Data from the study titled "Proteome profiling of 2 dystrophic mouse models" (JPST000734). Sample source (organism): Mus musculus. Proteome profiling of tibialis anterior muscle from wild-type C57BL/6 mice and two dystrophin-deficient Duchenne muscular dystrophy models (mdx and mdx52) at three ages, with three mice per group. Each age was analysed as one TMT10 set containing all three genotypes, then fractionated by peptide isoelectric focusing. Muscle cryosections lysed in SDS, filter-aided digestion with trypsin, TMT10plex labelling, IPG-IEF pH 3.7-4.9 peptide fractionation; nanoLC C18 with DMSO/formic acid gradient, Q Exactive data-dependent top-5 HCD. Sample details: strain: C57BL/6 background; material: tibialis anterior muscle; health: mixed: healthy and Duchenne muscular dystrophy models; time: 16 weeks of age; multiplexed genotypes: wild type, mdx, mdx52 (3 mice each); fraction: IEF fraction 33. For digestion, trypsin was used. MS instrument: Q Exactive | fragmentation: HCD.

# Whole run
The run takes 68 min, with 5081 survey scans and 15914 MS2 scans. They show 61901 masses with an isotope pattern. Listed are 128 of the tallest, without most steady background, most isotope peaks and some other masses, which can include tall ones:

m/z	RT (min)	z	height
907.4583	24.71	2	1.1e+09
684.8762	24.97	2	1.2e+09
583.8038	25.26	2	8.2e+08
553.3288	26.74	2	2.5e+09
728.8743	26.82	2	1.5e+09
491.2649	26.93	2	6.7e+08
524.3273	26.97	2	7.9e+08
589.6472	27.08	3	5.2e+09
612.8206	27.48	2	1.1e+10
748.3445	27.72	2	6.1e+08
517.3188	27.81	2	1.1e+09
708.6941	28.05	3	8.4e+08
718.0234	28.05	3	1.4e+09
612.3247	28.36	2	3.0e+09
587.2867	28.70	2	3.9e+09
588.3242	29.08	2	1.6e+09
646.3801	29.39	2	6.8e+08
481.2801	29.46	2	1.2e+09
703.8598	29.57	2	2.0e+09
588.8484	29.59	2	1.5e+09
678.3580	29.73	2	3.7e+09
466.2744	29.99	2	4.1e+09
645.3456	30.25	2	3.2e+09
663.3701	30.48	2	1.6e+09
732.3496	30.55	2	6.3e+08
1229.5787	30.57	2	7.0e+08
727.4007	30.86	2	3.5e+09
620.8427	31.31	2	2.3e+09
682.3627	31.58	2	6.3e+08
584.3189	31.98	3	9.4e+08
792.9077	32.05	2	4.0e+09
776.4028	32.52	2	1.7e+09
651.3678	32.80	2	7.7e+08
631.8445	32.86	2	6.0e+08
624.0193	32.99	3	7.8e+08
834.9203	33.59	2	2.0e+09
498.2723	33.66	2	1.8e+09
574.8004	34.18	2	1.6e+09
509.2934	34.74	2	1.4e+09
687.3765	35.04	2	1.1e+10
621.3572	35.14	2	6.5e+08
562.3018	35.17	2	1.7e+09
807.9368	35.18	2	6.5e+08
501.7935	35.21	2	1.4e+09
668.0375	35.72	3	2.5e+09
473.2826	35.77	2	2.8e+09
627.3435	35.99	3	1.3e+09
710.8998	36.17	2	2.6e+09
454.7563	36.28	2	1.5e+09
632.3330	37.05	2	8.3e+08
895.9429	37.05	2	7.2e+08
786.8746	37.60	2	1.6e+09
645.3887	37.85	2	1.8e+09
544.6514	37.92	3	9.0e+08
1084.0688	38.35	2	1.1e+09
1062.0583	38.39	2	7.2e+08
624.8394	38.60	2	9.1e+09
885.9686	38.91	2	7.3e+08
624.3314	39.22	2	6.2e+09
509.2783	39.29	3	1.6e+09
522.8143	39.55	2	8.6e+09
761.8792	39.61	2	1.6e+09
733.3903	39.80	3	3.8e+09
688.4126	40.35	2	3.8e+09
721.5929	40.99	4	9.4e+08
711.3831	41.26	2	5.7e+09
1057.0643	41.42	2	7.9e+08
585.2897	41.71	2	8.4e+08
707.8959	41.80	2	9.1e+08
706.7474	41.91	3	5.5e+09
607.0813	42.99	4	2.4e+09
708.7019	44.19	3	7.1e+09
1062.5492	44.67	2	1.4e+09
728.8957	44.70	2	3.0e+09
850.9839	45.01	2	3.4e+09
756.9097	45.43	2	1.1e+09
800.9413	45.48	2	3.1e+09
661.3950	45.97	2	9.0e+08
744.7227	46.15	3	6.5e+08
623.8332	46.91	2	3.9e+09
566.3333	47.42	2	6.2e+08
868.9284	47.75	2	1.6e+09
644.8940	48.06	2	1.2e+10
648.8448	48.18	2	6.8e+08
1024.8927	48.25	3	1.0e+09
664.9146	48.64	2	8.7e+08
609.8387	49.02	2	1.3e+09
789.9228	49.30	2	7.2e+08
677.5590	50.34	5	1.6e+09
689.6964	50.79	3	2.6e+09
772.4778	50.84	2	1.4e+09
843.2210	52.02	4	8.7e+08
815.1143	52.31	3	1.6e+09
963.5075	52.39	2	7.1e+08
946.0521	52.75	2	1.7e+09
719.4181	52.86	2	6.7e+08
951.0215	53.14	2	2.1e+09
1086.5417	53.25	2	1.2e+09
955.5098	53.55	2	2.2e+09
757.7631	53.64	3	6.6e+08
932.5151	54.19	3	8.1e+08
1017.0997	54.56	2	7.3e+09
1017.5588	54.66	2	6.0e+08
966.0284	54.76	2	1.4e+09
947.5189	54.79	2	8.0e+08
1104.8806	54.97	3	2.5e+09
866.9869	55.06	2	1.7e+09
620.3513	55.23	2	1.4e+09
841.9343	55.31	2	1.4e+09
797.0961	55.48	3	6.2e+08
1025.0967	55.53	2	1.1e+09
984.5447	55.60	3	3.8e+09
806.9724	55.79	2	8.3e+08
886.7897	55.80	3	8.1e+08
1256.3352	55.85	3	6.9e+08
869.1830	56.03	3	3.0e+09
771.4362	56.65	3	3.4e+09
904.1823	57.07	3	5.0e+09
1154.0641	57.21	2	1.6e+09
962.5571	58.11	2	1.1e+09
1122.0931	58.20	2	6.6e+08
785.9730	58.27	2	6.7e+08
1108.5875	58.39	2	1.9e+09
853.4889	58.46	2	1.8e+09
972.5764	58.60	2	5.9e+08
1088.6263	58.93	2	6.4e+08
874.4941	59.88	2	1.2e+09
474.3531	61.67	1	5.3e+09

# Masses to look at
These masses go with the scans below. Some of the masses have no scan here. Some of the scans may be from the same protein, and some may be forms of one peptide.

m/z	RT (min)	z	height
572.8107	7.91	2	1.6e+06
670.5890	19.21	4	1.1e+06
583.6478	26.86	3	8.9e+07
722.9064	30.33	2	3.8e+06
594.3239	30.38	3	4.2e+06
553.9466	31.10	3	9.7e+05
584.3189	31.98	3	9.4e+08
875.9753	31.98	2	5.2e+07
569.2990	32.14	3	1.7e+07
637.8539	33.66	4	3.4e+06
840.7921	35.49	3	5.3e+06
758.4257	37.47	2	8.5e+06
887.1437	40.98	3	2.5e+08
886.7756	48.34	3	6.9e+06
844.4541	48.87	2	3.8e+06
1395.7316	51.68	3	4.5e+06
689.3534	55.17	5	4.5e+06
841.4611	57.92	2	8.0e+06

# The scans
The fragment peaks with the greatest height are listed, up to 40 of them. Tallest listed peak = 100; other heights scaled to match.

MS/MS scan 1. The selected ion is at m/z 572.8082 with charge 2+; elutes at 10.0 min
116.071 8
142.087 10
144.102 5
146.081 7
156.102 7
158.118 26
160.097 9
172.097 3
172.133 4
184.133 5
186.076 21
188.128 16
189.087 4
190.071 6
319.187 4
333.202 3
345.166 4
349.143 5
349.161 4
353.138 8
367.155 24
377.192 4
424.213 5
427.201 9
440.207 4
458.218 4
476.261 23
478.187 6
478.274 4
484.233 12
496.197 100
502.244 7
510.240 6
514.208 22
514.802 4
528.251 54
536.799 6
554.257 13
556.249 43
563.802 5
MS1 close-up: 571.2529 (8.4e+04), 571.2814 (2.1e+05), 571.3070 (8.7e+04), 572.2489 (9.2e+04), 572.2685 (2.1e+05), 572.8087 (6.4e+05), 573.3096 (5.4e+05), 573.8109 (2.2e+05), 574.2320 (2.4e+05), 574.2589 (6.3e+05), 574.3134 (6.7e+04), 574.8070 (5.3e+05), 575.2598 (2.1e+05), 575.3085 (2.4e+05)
Peak annotations: no assignments
Match: no reliable match

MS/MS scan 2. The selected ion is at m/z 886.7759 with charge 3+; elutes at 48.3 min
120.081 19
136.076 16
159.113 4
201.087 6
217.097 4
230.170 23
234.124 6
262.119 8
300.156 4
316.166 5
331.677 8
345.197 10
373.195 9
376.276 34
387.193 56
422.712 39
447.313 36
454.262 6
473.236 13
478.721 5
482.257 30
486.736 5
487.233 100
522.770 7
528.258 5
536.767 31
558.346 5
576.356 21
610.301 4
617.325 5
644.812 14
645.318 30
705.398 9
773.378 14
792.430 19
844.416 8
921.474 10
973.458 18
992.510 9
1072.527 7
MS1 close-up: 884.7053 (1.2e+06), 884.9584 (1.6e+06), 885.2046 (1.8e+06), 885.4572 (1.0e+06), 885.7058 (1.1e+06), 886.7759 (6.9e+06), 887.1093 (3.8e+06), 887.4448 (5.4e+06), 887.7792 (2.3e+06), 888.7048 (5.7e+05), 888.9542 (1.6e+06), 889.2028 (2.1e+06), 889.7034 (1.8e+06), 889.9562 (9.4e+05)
Peak annotations: y1 = 376.276; y2 = 447.313; y3 = 576.356; y4 = 705.398; y5 = 792.430; y6 = 921.474; y7 = 992.510; b1 = 345.197; b2 = 482.257; b3 = 645.318; b4 = 773.378; b4++ = 387.193; b5 = 844.416; b5++ = 422.712; b6 = 973.458; b6++ = 487.233; b7 = 1072.527; b7++ = 536.767; b8++ = 610.301; y3-H2O = 558.346; b6-NH3++ = 478.721; b7-NH3++ = 528.258; b9-H2O++ = 644.812; a2 = 454.262; a3 = 617.325; int AE = 201.087; int NF-CO = 234.124; int NF = 262.119; int AEV = 300.156; Imm-F = 120.081; Imm-Y = 136.076; tag ion = 230.170
Match: [TMT6plex]-N[Deamidated]HYQAEVFSVNFAESEEAK[TMT6plex]
Confidence: secure
Source protein: Alpha-1-antitrypsin 1-5 (Serpina1e, Q00898) (or a close relative)

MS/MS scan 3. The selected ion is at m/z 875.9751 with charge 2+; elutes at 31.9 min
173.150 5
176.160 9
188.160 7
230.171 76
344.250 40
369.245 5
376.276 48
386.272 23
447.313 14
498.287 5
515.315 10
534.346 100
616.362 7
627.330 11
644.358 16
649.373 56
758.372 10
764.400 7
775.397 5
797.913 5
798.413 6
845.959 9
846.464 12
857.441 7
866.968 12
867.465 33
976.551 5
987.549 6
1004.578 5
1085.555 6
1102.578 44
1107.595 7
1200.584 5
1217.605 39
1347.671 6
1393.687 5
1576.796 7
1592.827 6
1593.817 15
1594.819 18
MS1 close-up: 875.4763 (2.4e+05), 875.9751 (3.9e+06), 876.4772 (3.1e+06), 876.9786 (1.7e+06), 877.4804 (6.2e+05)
Peak annotations: y1 = 376.276; y2 = 447.313; y3 = 534.346; y4 = 649.373; y5 = 764.400; y7 = 976.551; y8 = 1107.595; b1 = 386.272; b2 = 515.315; b3 = 644.358; b4 = 775.397; b6 = 987.549; b7 = 1102.578; b8 = 1217.605; y10-H2O = 1347.671; b2-NH3 = 498.287; b3-NH3 = 627.330; b4-NH3 = 758.372; b5-NH3 = 857.441; b7-NH3 = 1085.555; b8-NH3 = 1200.584; a3 = 616.362; precursor-H2O++ = 866.968; precursor-NH3++ = 867.465; tag ion = 230.171
Match: [TMT6plex]-REEMVLDDSAK[TMT6plex]
Confidence: secure
Source protein: Sarcoplasmic/endoplasmic reticulum calcium ATPase 1 (Atp2a1, Q8R429)

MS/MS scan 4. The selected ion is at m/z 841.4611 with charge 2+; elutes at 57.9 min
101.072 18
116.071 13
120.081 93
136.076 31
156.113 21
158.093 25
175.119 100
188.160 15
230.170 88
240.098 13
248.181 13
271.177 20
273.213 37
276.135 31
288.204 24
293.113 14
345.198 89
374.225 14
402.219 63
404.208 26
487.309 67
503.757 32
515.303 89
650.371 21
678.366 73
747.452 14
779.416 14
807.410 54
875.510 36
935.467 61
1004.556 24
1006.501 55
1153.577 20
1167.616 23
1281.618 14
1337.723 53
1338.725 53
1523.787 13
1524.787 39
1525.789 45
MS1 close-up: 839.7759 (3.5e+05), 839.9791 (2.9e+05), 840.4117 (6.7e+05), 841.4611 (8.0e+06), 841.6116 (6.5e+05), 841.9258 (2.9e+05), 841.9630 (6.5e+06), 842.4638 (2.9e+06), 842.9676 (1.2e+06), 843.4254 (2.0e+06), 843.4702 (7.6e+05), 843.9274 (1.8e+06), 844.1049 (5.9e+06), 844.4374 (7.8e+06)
Peak annotations: y1 = 175.119; y2 = 288.204; y6 = 747.452; y7 = 875.510; y8 = 1004.556; y9 = 1167.616; y11 = 1337.723; b1 = 345.198; b2 = 402.219; b3 = 515.303; b4 = 678.366; b5 = 807.410; b6 = 935.467; b7 = 1006.501; b8 = 1153.577; y1-NH3 = 158.093; y2-NH3 = 271.177; a3 = 487.309; a4 = 650.371; a5 = 779.416; int FQ = 276.135; int YE = 293.113; Imm-Q = 101.072; Imm-F = 120.081; Imm-Y = 136.076; tag ion = 230.170; y11 M+1 = 1338.725
Match: [TMT6plex]-DGLYEQAFQLLR
Confidence: secure
Source protein: Tumor necrosis factor receptor type 1-associated DEATH domain protein (Tradd, Q3U0V2)

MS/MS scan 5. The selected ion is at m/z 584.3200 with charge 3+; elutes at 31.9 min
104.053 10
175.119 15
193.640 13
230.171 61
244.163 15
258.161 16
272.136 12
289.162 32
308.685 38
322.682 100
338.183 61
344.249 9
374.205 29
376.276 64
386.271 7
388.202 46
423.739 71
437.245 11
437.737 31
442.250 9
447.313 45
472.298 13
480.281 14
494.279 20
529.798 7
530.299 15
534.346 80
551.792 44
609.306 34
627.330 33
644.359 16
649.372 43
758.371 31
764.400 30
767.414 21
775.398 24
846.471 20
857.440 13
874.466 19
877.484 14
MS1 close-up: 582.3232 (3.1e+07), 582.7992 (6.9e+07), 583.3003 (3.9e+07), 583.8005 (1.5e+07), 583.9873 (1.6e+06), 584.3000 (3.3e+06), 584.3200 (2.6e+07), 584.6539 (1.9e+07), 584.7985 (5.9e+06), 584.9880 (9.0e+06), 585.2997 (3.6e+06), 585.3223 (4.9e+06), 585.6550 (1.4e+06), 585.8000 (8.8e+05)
The same neutral mass as scan 3, in a different charge state and at about the same time. Recurring here: that scan's b1, b3, b4, y1, y2, y3, y4 and y5.
Peak annotations: y1 = 376.276; y2 = 447.313; y3 = 534.346; y4 = 649.372; y5 = 764.400; y6 = 877.484; b1 = 386.271; b1++ = 193.640; b2++ = 258.161; b3 = 644.359; b3++ = 322.682; b4 = 775.398; b4++ = 388.202; b5 = 874.466; b5++ = 437.737; b6++ = 494.279; b7++ = 551.792; b8++ = 609.306; b3-NH3 = 627.330; b4-NH3 = 758.371; b5-NH3 = 857.440; a5 = 846.471; Imm-M = 104.053; tag ion = 230.171
Match: [TMT6plex]-REEMVLDDSAK[TMT6plex]
Confidence: secure
Source protein: Sarcoplasmic/endoplasmic reticulum calcium ATPase 1 (Atp2a1, Q8R429)

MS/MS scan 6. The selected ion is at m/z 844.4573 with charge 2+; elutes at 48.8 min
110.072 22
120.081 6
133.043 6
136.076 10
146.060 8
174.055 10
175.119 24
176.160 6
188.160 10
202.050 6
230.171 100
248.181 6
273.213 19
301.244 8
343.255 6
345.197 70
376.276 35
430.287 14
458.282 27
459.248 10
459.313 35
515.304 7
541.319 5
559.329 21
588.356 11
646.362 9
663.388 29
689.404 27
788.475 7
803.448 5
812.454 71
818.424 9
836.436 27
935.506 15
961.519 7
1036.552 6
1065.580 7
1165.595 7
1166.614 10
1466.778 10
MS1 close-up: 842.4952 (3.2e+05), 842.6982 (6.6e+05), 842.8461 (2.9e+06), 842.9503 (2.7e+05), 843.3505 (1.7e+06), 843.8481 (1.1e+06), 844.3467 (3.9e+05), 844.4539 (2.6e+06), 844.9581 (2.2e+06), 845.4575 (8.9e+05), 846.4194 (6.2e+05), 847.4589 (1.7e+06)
Peak annotations: y1 = 376.276; b1 = 345.197; b2 = 458.282; b3 = 559.329; b4 = 646.362; b5 = 836.436; b6 = 935.506; b7 = 1036.552; b8 = 1165.595; y2-CH4SO = 459.313; y3-CH4SO = 588.356; y4-CH4SO = 689.404; y5-CH4SO = 788.475; y7-CH4SO = 1065.580; b3-H2O = 541.319; b5-H2O = 818.424; a2 = 430.287; precursor-CH4SO++ = 812.454; tag ion = 230.171
Match: [TMT6plex]-DLTSW[Trp->Kynurenin]VTEM[Oxidation]K[TMT6plex]
Confidence: probable
Source protein: Spectrin alpha chain, non-erythrocytic 1 (Sptan1, P16546)

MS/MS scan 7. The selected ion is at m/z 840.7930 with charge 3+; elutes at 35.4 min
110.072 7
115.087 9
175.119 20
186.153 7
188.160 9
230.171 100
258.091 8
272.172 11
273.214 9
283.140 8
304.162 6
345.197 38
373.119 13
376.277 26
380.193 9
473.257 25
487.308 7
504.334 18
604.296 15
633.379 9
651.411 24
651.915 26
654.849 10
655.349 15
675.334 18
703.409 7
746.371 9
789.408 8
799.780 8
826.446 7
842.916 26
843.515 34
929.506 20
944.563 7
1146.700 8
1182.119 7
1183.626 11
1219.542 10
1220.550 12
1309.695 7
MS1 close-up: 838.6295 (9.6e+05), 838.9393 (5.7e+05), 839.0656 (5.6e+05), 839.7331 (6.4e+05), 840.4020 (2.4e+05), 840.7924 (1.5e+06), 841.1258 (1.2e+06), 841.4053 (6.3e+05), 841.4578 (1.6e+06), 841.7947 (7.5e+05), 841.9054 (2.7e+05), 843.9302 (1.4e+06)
Peak annotations: y1 = 376.277; y2 = 504.334; y3 = 633.379; y5 = 843.515; y6 = 944.563; y7++ = 651.411; b1 = 345.197; b2 = 473.257; b3 = 604.296; b4 = 675.334; b5 = 746.371; b9 = 1219.542; y2-NH3 = 487.308; tag ion = 230.171; y7++ M+1 = 651.915; b9 M+1 = 1220.550
Match: [TMT6plex]-DQMAATEQDK[TMT6plex]TPLQ[Deamidated]QK[TMT6plex]
Confidence: secure
Source protein: Sarcoplasmic/endoplasmic reticulum calcium ATPase 1 (Atp2a1, Q8R429)

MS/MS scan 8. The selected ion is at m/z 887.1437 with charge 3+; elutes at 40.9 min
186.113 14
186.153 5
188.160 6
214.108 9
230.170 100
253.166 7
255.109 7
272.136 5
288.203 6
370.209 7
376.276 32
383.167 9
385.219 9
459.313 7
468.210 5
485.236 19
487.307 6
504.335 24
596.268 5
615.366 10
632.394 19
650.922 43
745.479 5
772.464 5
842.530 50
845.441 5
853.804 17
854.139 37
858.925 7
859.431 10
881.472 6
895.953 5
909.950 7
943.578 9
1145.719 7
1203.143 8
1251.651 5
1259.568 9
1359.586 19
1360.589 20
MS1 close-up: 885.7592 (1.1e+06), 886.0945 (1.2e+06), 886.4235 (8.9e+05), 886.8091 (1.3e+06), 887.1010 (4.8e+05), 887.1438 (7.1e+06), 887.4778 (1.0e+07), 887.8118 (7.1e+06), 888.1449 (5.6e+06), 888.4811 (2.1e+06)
Peak annotations: y1 = 376.276; y2 = 504.335; y3 = 632.394; y4 = 745.479; y5 = 842.530; y6 = 943.578; b12++ = 858.925; y2-NH3 = 487.307; y3-NH3 = 615.366; precursor-NH3+++ = 881.472; int LQQ = 370.209; tag ion = 230.170; b12++ M+1 = 859.431
Match: [TMT6plex]-IRDQMAATEQDK[Succinyl]TPLQQK[TMT6plex]
Confidence: outside chance
Source protein: Sarcoplasmic/endoplasmic reticulum calcium ATPase 1 (Atp2a1, Q8R429), if the peptide is right

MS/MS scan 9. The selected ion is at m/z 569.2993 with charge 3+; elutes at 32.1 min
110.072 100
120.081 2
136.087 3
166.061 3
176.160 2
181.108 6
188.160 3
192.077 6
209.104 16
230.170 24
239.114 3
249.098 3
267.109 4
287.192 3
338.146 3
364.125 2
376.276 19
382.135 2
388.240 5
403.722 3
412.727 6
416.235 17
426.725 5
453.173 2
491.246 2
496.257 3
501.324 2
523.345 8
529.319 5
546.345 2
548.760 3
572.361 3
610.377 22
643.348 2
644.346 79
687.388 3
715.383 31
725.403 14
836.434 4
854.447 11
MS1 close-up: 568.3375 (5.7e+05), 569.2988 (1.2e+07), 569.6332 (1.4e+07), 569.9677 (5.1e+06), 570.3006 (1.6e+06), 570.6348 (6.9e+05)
Peak annotations: y1 = 376.276; y2 = 523.345; y3 = 610.377; y4 = 725.403; y5 = 854.447; y6++ = 496.257; b1 = 287.192; b2 = 416.235; b3 = 529.319; b4 = 644.346; b5 = 715.383; b6++ = 426.725; b7++ = 491.246; b8++ = 548.760; y5-H2O = 836.434; a2 = 388.240; a3 = 501.324; a5 = 687.388; int AH-CO = 181.108; int AH = 209.104; int HE-CO = 239.114; int HE-H2O = 249.098; int HE = 267.109; int AHE = 338.146; int HED-H2O = 364.125; int HED = 382.135; int DAHE = 453.173; Imm-H = 110.072; Imm-F = 120.081; tag ion = 230.170
Match: [TMT6plex]-GEIDAHEDSFK[TMT6plex]
Confidence: secure
Source protein: Spectrin alpha chain, non-erythrocytic 1 (Sptan1, P16546)

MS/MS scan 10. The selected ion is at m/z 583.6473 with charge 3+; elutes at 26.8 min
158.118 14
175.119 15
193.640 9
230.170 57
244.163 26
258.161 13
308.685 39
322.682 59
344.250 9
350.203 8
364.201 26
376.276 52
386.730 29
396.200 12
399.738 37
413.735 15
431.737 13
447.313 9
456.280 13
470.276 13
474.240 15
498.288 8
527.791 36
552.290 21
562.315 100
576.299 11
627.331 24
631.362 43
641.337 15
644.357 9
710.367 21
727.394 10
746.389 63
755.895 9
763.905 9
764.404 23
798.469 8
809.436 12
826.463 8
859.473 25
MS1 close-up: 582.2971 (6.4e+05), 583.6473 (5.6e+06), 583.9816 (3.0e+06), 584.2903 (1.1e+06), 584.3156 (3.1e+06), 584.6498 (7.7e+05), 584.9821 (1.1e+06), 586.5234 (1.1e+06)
Against scan 3, the neutral mass is about 2.02 Da lighter. Recurring here: that scan's b3, y1 and y2.
Peak annotations: y1 = 376.276; y2 = 447.313; y4 = 631.362; y5 = 746.389; y6 = 859.473; b1++ = 193.640; b2++ = 258.161; b3 = 644.357; b3++ = 322.682; b4++ = 396.200; b2-NH3 = 498.288; b3-NH3 = 627.331; b4-CH4SO = 727.394; b5-CH4SO = 826.463; precursor-CH4SO+++ = 562.315; tag ion = 230.170
Match: [TMT6plex]-REEM[Oxidation]VLDD[Dehydrated]SAK[TMT6plex]
Confidence: favoured
Other candidates: [TMT6plex]-REEM[Oxidation]VLDDS[Dehydrated]AK[TMT6plex], outside chance
Localization is not certain.
Source protein: Sarcoplasmic/endoplasmic reticulum calcium ATPase 1 (Atp2a1, Q8R429)

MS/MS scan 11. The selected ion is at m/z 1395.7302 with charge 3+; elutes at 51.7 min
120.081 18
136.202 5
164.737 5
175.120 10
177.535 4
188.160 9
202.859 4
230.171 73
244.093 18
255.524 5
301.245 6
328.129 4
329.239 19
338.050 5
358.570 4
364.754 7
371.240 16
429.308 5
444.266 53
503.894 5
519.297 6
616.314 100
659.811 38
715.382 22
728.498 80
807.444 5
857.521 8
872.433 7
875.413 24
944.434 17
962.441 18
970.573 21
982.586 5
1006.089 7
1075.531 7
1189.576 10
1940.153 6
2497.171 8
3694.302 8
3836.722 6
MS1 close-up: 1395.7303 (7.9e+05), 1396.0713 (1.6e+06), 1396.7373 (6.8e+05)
Peak annotations: y1 = 175.120; y3 = 371.240; y4 = 728.498; y4++ = 364.754; y11++ = 857.521; y13++ = 970.573; y14++ = 1006.089; b1 = 329.239; b2 = 444.266; b4 = 616.314; b5 = 715.382; b6 = 875.413; b7 = 962.441; b8 = 1075.531; b9 = 1189.576; b7-H2O = 944.434; a1 = 301.245; int NE = 244.093; Imm-F = 120.081; tag ion = 230.171
Match: [TMT6plex]-VDGDVC[Carbamidomethyl]SLNEFSITGSTYAPEGEVLK[TMT6plex]N[Deamidated]DK[TMT6plex]PVR
Confidence: favoured
Source protein: Sarcoplasmic/endoplasmic reticulum calcium ATPase 1 (Atp2a1, Q8R429), if the peptide is right

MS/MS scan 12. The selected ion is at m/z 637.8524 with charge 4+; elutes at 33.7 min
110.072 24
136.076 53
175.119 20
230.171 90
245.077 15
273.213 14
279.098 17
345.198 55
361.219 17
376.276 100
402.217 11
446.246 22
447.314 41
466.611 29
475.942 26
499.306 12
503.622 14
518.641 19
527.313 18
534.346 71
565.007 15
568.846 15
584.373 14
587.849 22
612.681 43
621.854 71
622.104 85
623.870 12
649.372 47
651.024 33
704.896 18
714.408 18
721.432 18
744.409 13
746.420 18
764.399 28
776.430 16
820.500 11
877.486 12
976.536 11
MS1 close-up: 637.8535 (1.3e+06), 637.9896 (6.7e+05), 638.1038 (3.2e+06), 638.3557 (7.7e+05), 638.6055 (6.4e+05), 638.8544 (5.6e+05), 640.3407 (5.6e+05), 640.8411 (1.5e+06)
Peak annotations: y1 = 376.276; y2 = 447.314; y3 = 534.346; y4 = 649.372; y5 = 764.399; y6 = 877.486; b1 = 345.198; b2 = 446.246; b5++ = 499.306; b8+++ = 475.942; b6-NH3++ = 568.846; b8-NH3++ = 704.896; precursor-CH4SO++++ = 621.854; tag ion = 230.171; precursor-CH4SO++++ M+1 = 622.104
Match: [TMT6plex]-DTPPK[TMT6plex]RE[Methyl]EM[Oxidation]VLDDSAK[TMT6plex]
Confidence: outside chance
Other candidates: [TMT6plex]-DTPPK[TMT6plex]REE[Methyl]M[Oxidation]VLDDSAK[TMT6plex], outside chance; [TMT6plex]-DTPPK[TMT6plex]R[Methyl]EEM[Oxidation]VLDDSAK[TMT6plex], outside chance
Localization is not certain.
Source protein: Sarcoplasmic/endoplasmic reticulum calcium ATPase 1 (Atp2a1, Q8R429)

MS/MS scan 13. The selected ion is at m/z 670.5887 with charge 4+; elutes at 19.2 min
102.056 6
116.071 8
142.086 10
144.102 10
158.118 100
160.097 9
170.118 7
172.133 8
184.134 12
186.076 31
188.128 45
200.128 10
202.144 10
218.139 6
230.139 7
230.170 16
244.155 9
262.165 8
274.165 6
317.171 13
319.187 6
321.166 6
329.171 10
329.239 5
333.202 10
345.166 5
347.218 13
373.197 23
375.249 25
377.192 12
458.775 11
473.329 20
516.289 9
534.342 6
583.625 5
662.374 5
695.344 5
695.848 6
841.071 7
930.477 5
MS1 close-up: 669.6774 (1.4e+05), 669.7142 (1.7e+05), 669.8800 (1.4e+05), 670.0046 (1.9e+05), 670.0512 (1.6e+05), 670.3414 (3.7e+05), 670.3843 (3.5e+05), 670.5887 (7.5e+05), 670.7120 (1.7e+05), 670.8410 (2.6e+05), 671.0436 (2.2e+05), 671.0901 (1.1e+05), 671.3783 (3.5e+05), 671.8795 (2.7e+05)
Peak annotations: y2 = 473.329; y6++ = 458.775; y7++ = 516.289; y13+++ = 583.625; b1 = 329.239; b6 = 930.477; b10++ = 695.344; Imm-E = 102.056; tag ion = 230.170; b10++ M+1 = 695.848
Match: [TMT6plex]-VQSQEETRSDEEDRASEPK[TMT6plex] as its M+1 isotope
Confidence: probable
Source protein: Zinc finger CCCH domain-containing protein 18 (Zc3h18, Q0P678)

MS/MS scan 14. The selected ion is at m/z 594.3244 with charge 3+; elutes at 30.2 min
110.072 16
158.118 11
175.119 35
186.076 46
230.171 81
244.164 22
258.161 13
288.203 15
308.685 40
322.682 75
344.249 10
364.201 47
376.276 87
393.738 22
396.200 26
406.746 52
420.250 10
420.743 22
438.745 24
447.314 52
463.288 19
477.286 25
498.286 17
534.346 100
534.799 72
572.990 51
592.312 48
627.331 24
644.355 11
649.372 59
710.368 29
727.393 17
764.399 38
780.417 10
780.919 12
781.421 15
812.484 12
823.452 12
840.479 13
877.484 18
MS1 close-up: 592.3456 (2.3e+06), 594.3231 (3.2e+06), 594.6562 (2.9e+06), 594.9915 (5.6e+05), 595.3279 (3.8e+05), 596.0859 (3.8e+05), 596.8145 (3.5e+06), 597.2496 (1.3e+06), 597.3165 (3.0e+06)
Peak annotations: no assignments
Match: not identified

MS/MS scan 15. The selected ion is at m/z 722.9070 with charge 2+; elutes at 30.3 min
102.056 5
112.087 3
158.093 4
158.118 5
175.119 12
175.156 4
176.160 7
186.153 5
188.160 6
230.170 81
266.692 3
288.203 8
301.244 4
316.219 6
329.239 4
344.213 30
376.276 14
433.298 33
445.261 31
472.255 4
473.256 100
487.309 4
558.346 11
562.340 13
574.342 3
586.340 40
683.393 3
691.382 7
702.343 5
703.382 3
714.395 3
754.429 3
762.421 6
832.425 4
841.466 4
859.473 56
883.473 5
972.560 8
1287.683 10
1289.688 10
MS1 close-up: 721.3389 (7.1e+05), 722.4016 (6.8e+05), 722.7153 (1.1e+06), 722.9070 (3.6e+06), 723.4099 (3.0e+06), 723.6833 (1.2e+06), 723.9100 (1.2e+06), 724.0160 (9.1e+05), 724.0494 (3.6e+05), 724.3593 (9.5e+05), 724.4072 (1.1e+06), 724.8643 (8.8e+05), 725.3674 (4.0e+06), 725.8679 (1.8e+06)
Peak annotations: y1 = 376.276; y2 = 433.298; y3 = 562.340; y4 = 691.382; y5 = 762.421; y6 = 859.473; y7 = 972.560; b1 = 344.213; b2 = 473.256; b3 = 586.340; b4 = 683.393; b5 = 754.429; b6 = 883.473; y6-H2O = 841.466; a1 = 316.219; a2 = 445.261; a3 = 558.346; precursor-NH3++ = 714.395; Imm-E = 102.056; tag ion = 230.170
Match: [TMT6plex]-NELPAEEGK[TMT6plex]
Confidence: secure
Source protein: Sarcoplasmic/endoplasmic reticulum calcium ATPase 1 (Atp2a1, Q8R429) (or a close relative)

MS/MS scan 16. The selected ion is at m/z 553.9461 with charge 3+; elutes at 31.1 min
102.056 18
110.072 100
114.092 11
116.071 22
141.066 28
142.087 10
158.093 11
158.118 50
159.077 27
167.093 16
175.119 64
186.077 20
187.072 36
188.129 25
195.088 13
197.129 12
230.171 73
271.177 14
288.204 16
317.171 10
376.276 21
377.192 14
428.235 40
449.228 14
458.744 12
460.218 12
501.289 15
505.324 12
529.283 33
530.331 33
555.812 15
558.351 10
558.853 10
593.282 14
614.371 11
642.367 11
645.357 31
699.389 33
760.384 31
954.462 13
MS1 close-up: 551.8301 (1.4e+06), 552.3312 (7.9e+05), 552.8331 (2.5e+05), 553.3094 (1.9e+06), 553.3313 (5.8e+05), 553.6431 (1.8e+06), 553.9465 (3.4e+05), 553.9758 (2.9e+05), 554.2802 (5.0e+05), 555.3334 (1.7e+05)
Peak annotations: y1 = 175.119; y2 = 288.204; y4 = 530.331; y5 = 645.357; y6 = 760.384; y7++ = 449.228; y8 = 954.462; b3 = 593.282; y1-NH3 = 158.093; y2-NH3 = 271.177; b2-CH4SO = 428.235; b3-CH4SO = 529.283; b4-CH4SO = 642.367; b5-CH4SO = 699.389; Imm-H = 110.072; tag ion = 230.171
Match: [TMT6plex]-M[Oxidation]DTIGHDDE[Methyl]VIR
Confidence: probable
Source protein: Ubiquitin carboxyl-terminal hydrolase 9X (Usp9x, P70398)

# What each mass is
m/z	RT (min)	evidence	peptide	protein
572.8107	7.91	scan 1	no label	-
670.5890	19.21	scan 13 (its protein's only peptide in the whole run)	[TMT6plex]-VQSQEETRSDEEDRASEPK[TMT6plex] as its M+1 isotope	Zc3h18 (rests on one peptide)
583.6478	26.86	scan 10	[TMT6plex]-REEM[Oxidation]VLDD[Dehydrated]SAK[TMT6plex] (site uncertain)	Atp2a1
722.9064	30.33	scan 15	[TMT6plex]-NELPAEEGK[TMT6plex]	Atp2a1 (or a close relative)
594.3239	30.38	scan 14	no label	-
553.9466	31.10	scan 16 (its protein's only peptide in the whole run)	[TMT6plex]-M[Oxidation]DTIGHDDE[Methyl]VIR	Usp9x (rests on one peptide)
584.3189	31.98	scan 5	[TMT6plex]-REEMVLDDSAK[TMT6plex]	Atp2a1
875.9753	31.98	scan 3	[TMT6plex]-REEMVLDDSAK[TMT6plex]	Atp2a1
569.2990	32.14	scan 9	[TMT6plex]-GEIDAHEDSFK[TMT6plex]	Sptan1
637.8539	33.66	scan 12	[TMT6plex]-DTPPK[TMT6plex]RE[Methyl]EM[Oxidation]VLDDSAK[TMT6plex] (site uncertain)	Atp2a1
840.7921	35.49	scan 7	[TMT6plex]-DQMAATEQDK[TMT6plex]TPLQ[Deamidated]QK[TMT6plex]	Atp2a1
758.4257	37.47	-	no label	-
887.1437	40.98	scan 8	[TMT6plex]-IRDQMAATEQDK[Succinyl]TPLQQK[TMT6plex] (only a guess)	Atp2a1, if the peptide is right
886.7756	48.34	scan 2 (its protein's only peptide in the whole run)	[TMT6plex]-N[Deamidated]HYQAEVFSVNFAESEEAK[TMT6plex]	Serpina1e (or a close relative) (rests on one peptide)
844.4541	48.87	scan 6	[TMT6plex]-DLTSW[Trp->Kynurenin]VTEM[Oxidation]K[TMT6plex]	Sptan1
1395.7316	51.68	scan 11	[TMT6plex]-VDGDVC[Carbamidomethyl]SLNEFSITGSTYAPEGEVLK[TMT6plex]N[Deamidated]DK[TMT6plex]PVR (uncertain)	Atp2a1, if the peptide is right
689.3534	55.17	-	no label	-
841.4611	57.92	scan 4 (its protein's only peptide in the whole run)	[TMT6plex]-DGLYEQAFQLLR	Tradd (rests on one peptide)

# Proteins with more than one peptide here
- Scans 3, 5, 7, 10, 12 and 15: 4 peptides of Sarcoplasmic/endoplasmic reticulum calcium ATPase 1 (Atp2a1, Q8R429). These scans cover residues 39-47, 237-252 and 568-583 of its 994 residues. 1 of the peptides could also come from a close relative. Scans 8 and 11 may belong here too.
- Scans 6 and 9: 2 peptides of Spectrin alpha chain, non-erythrocytic 1 (Sptan1, P16546). These scans cover residues 372-381 and 408-418 of its 2472 residues.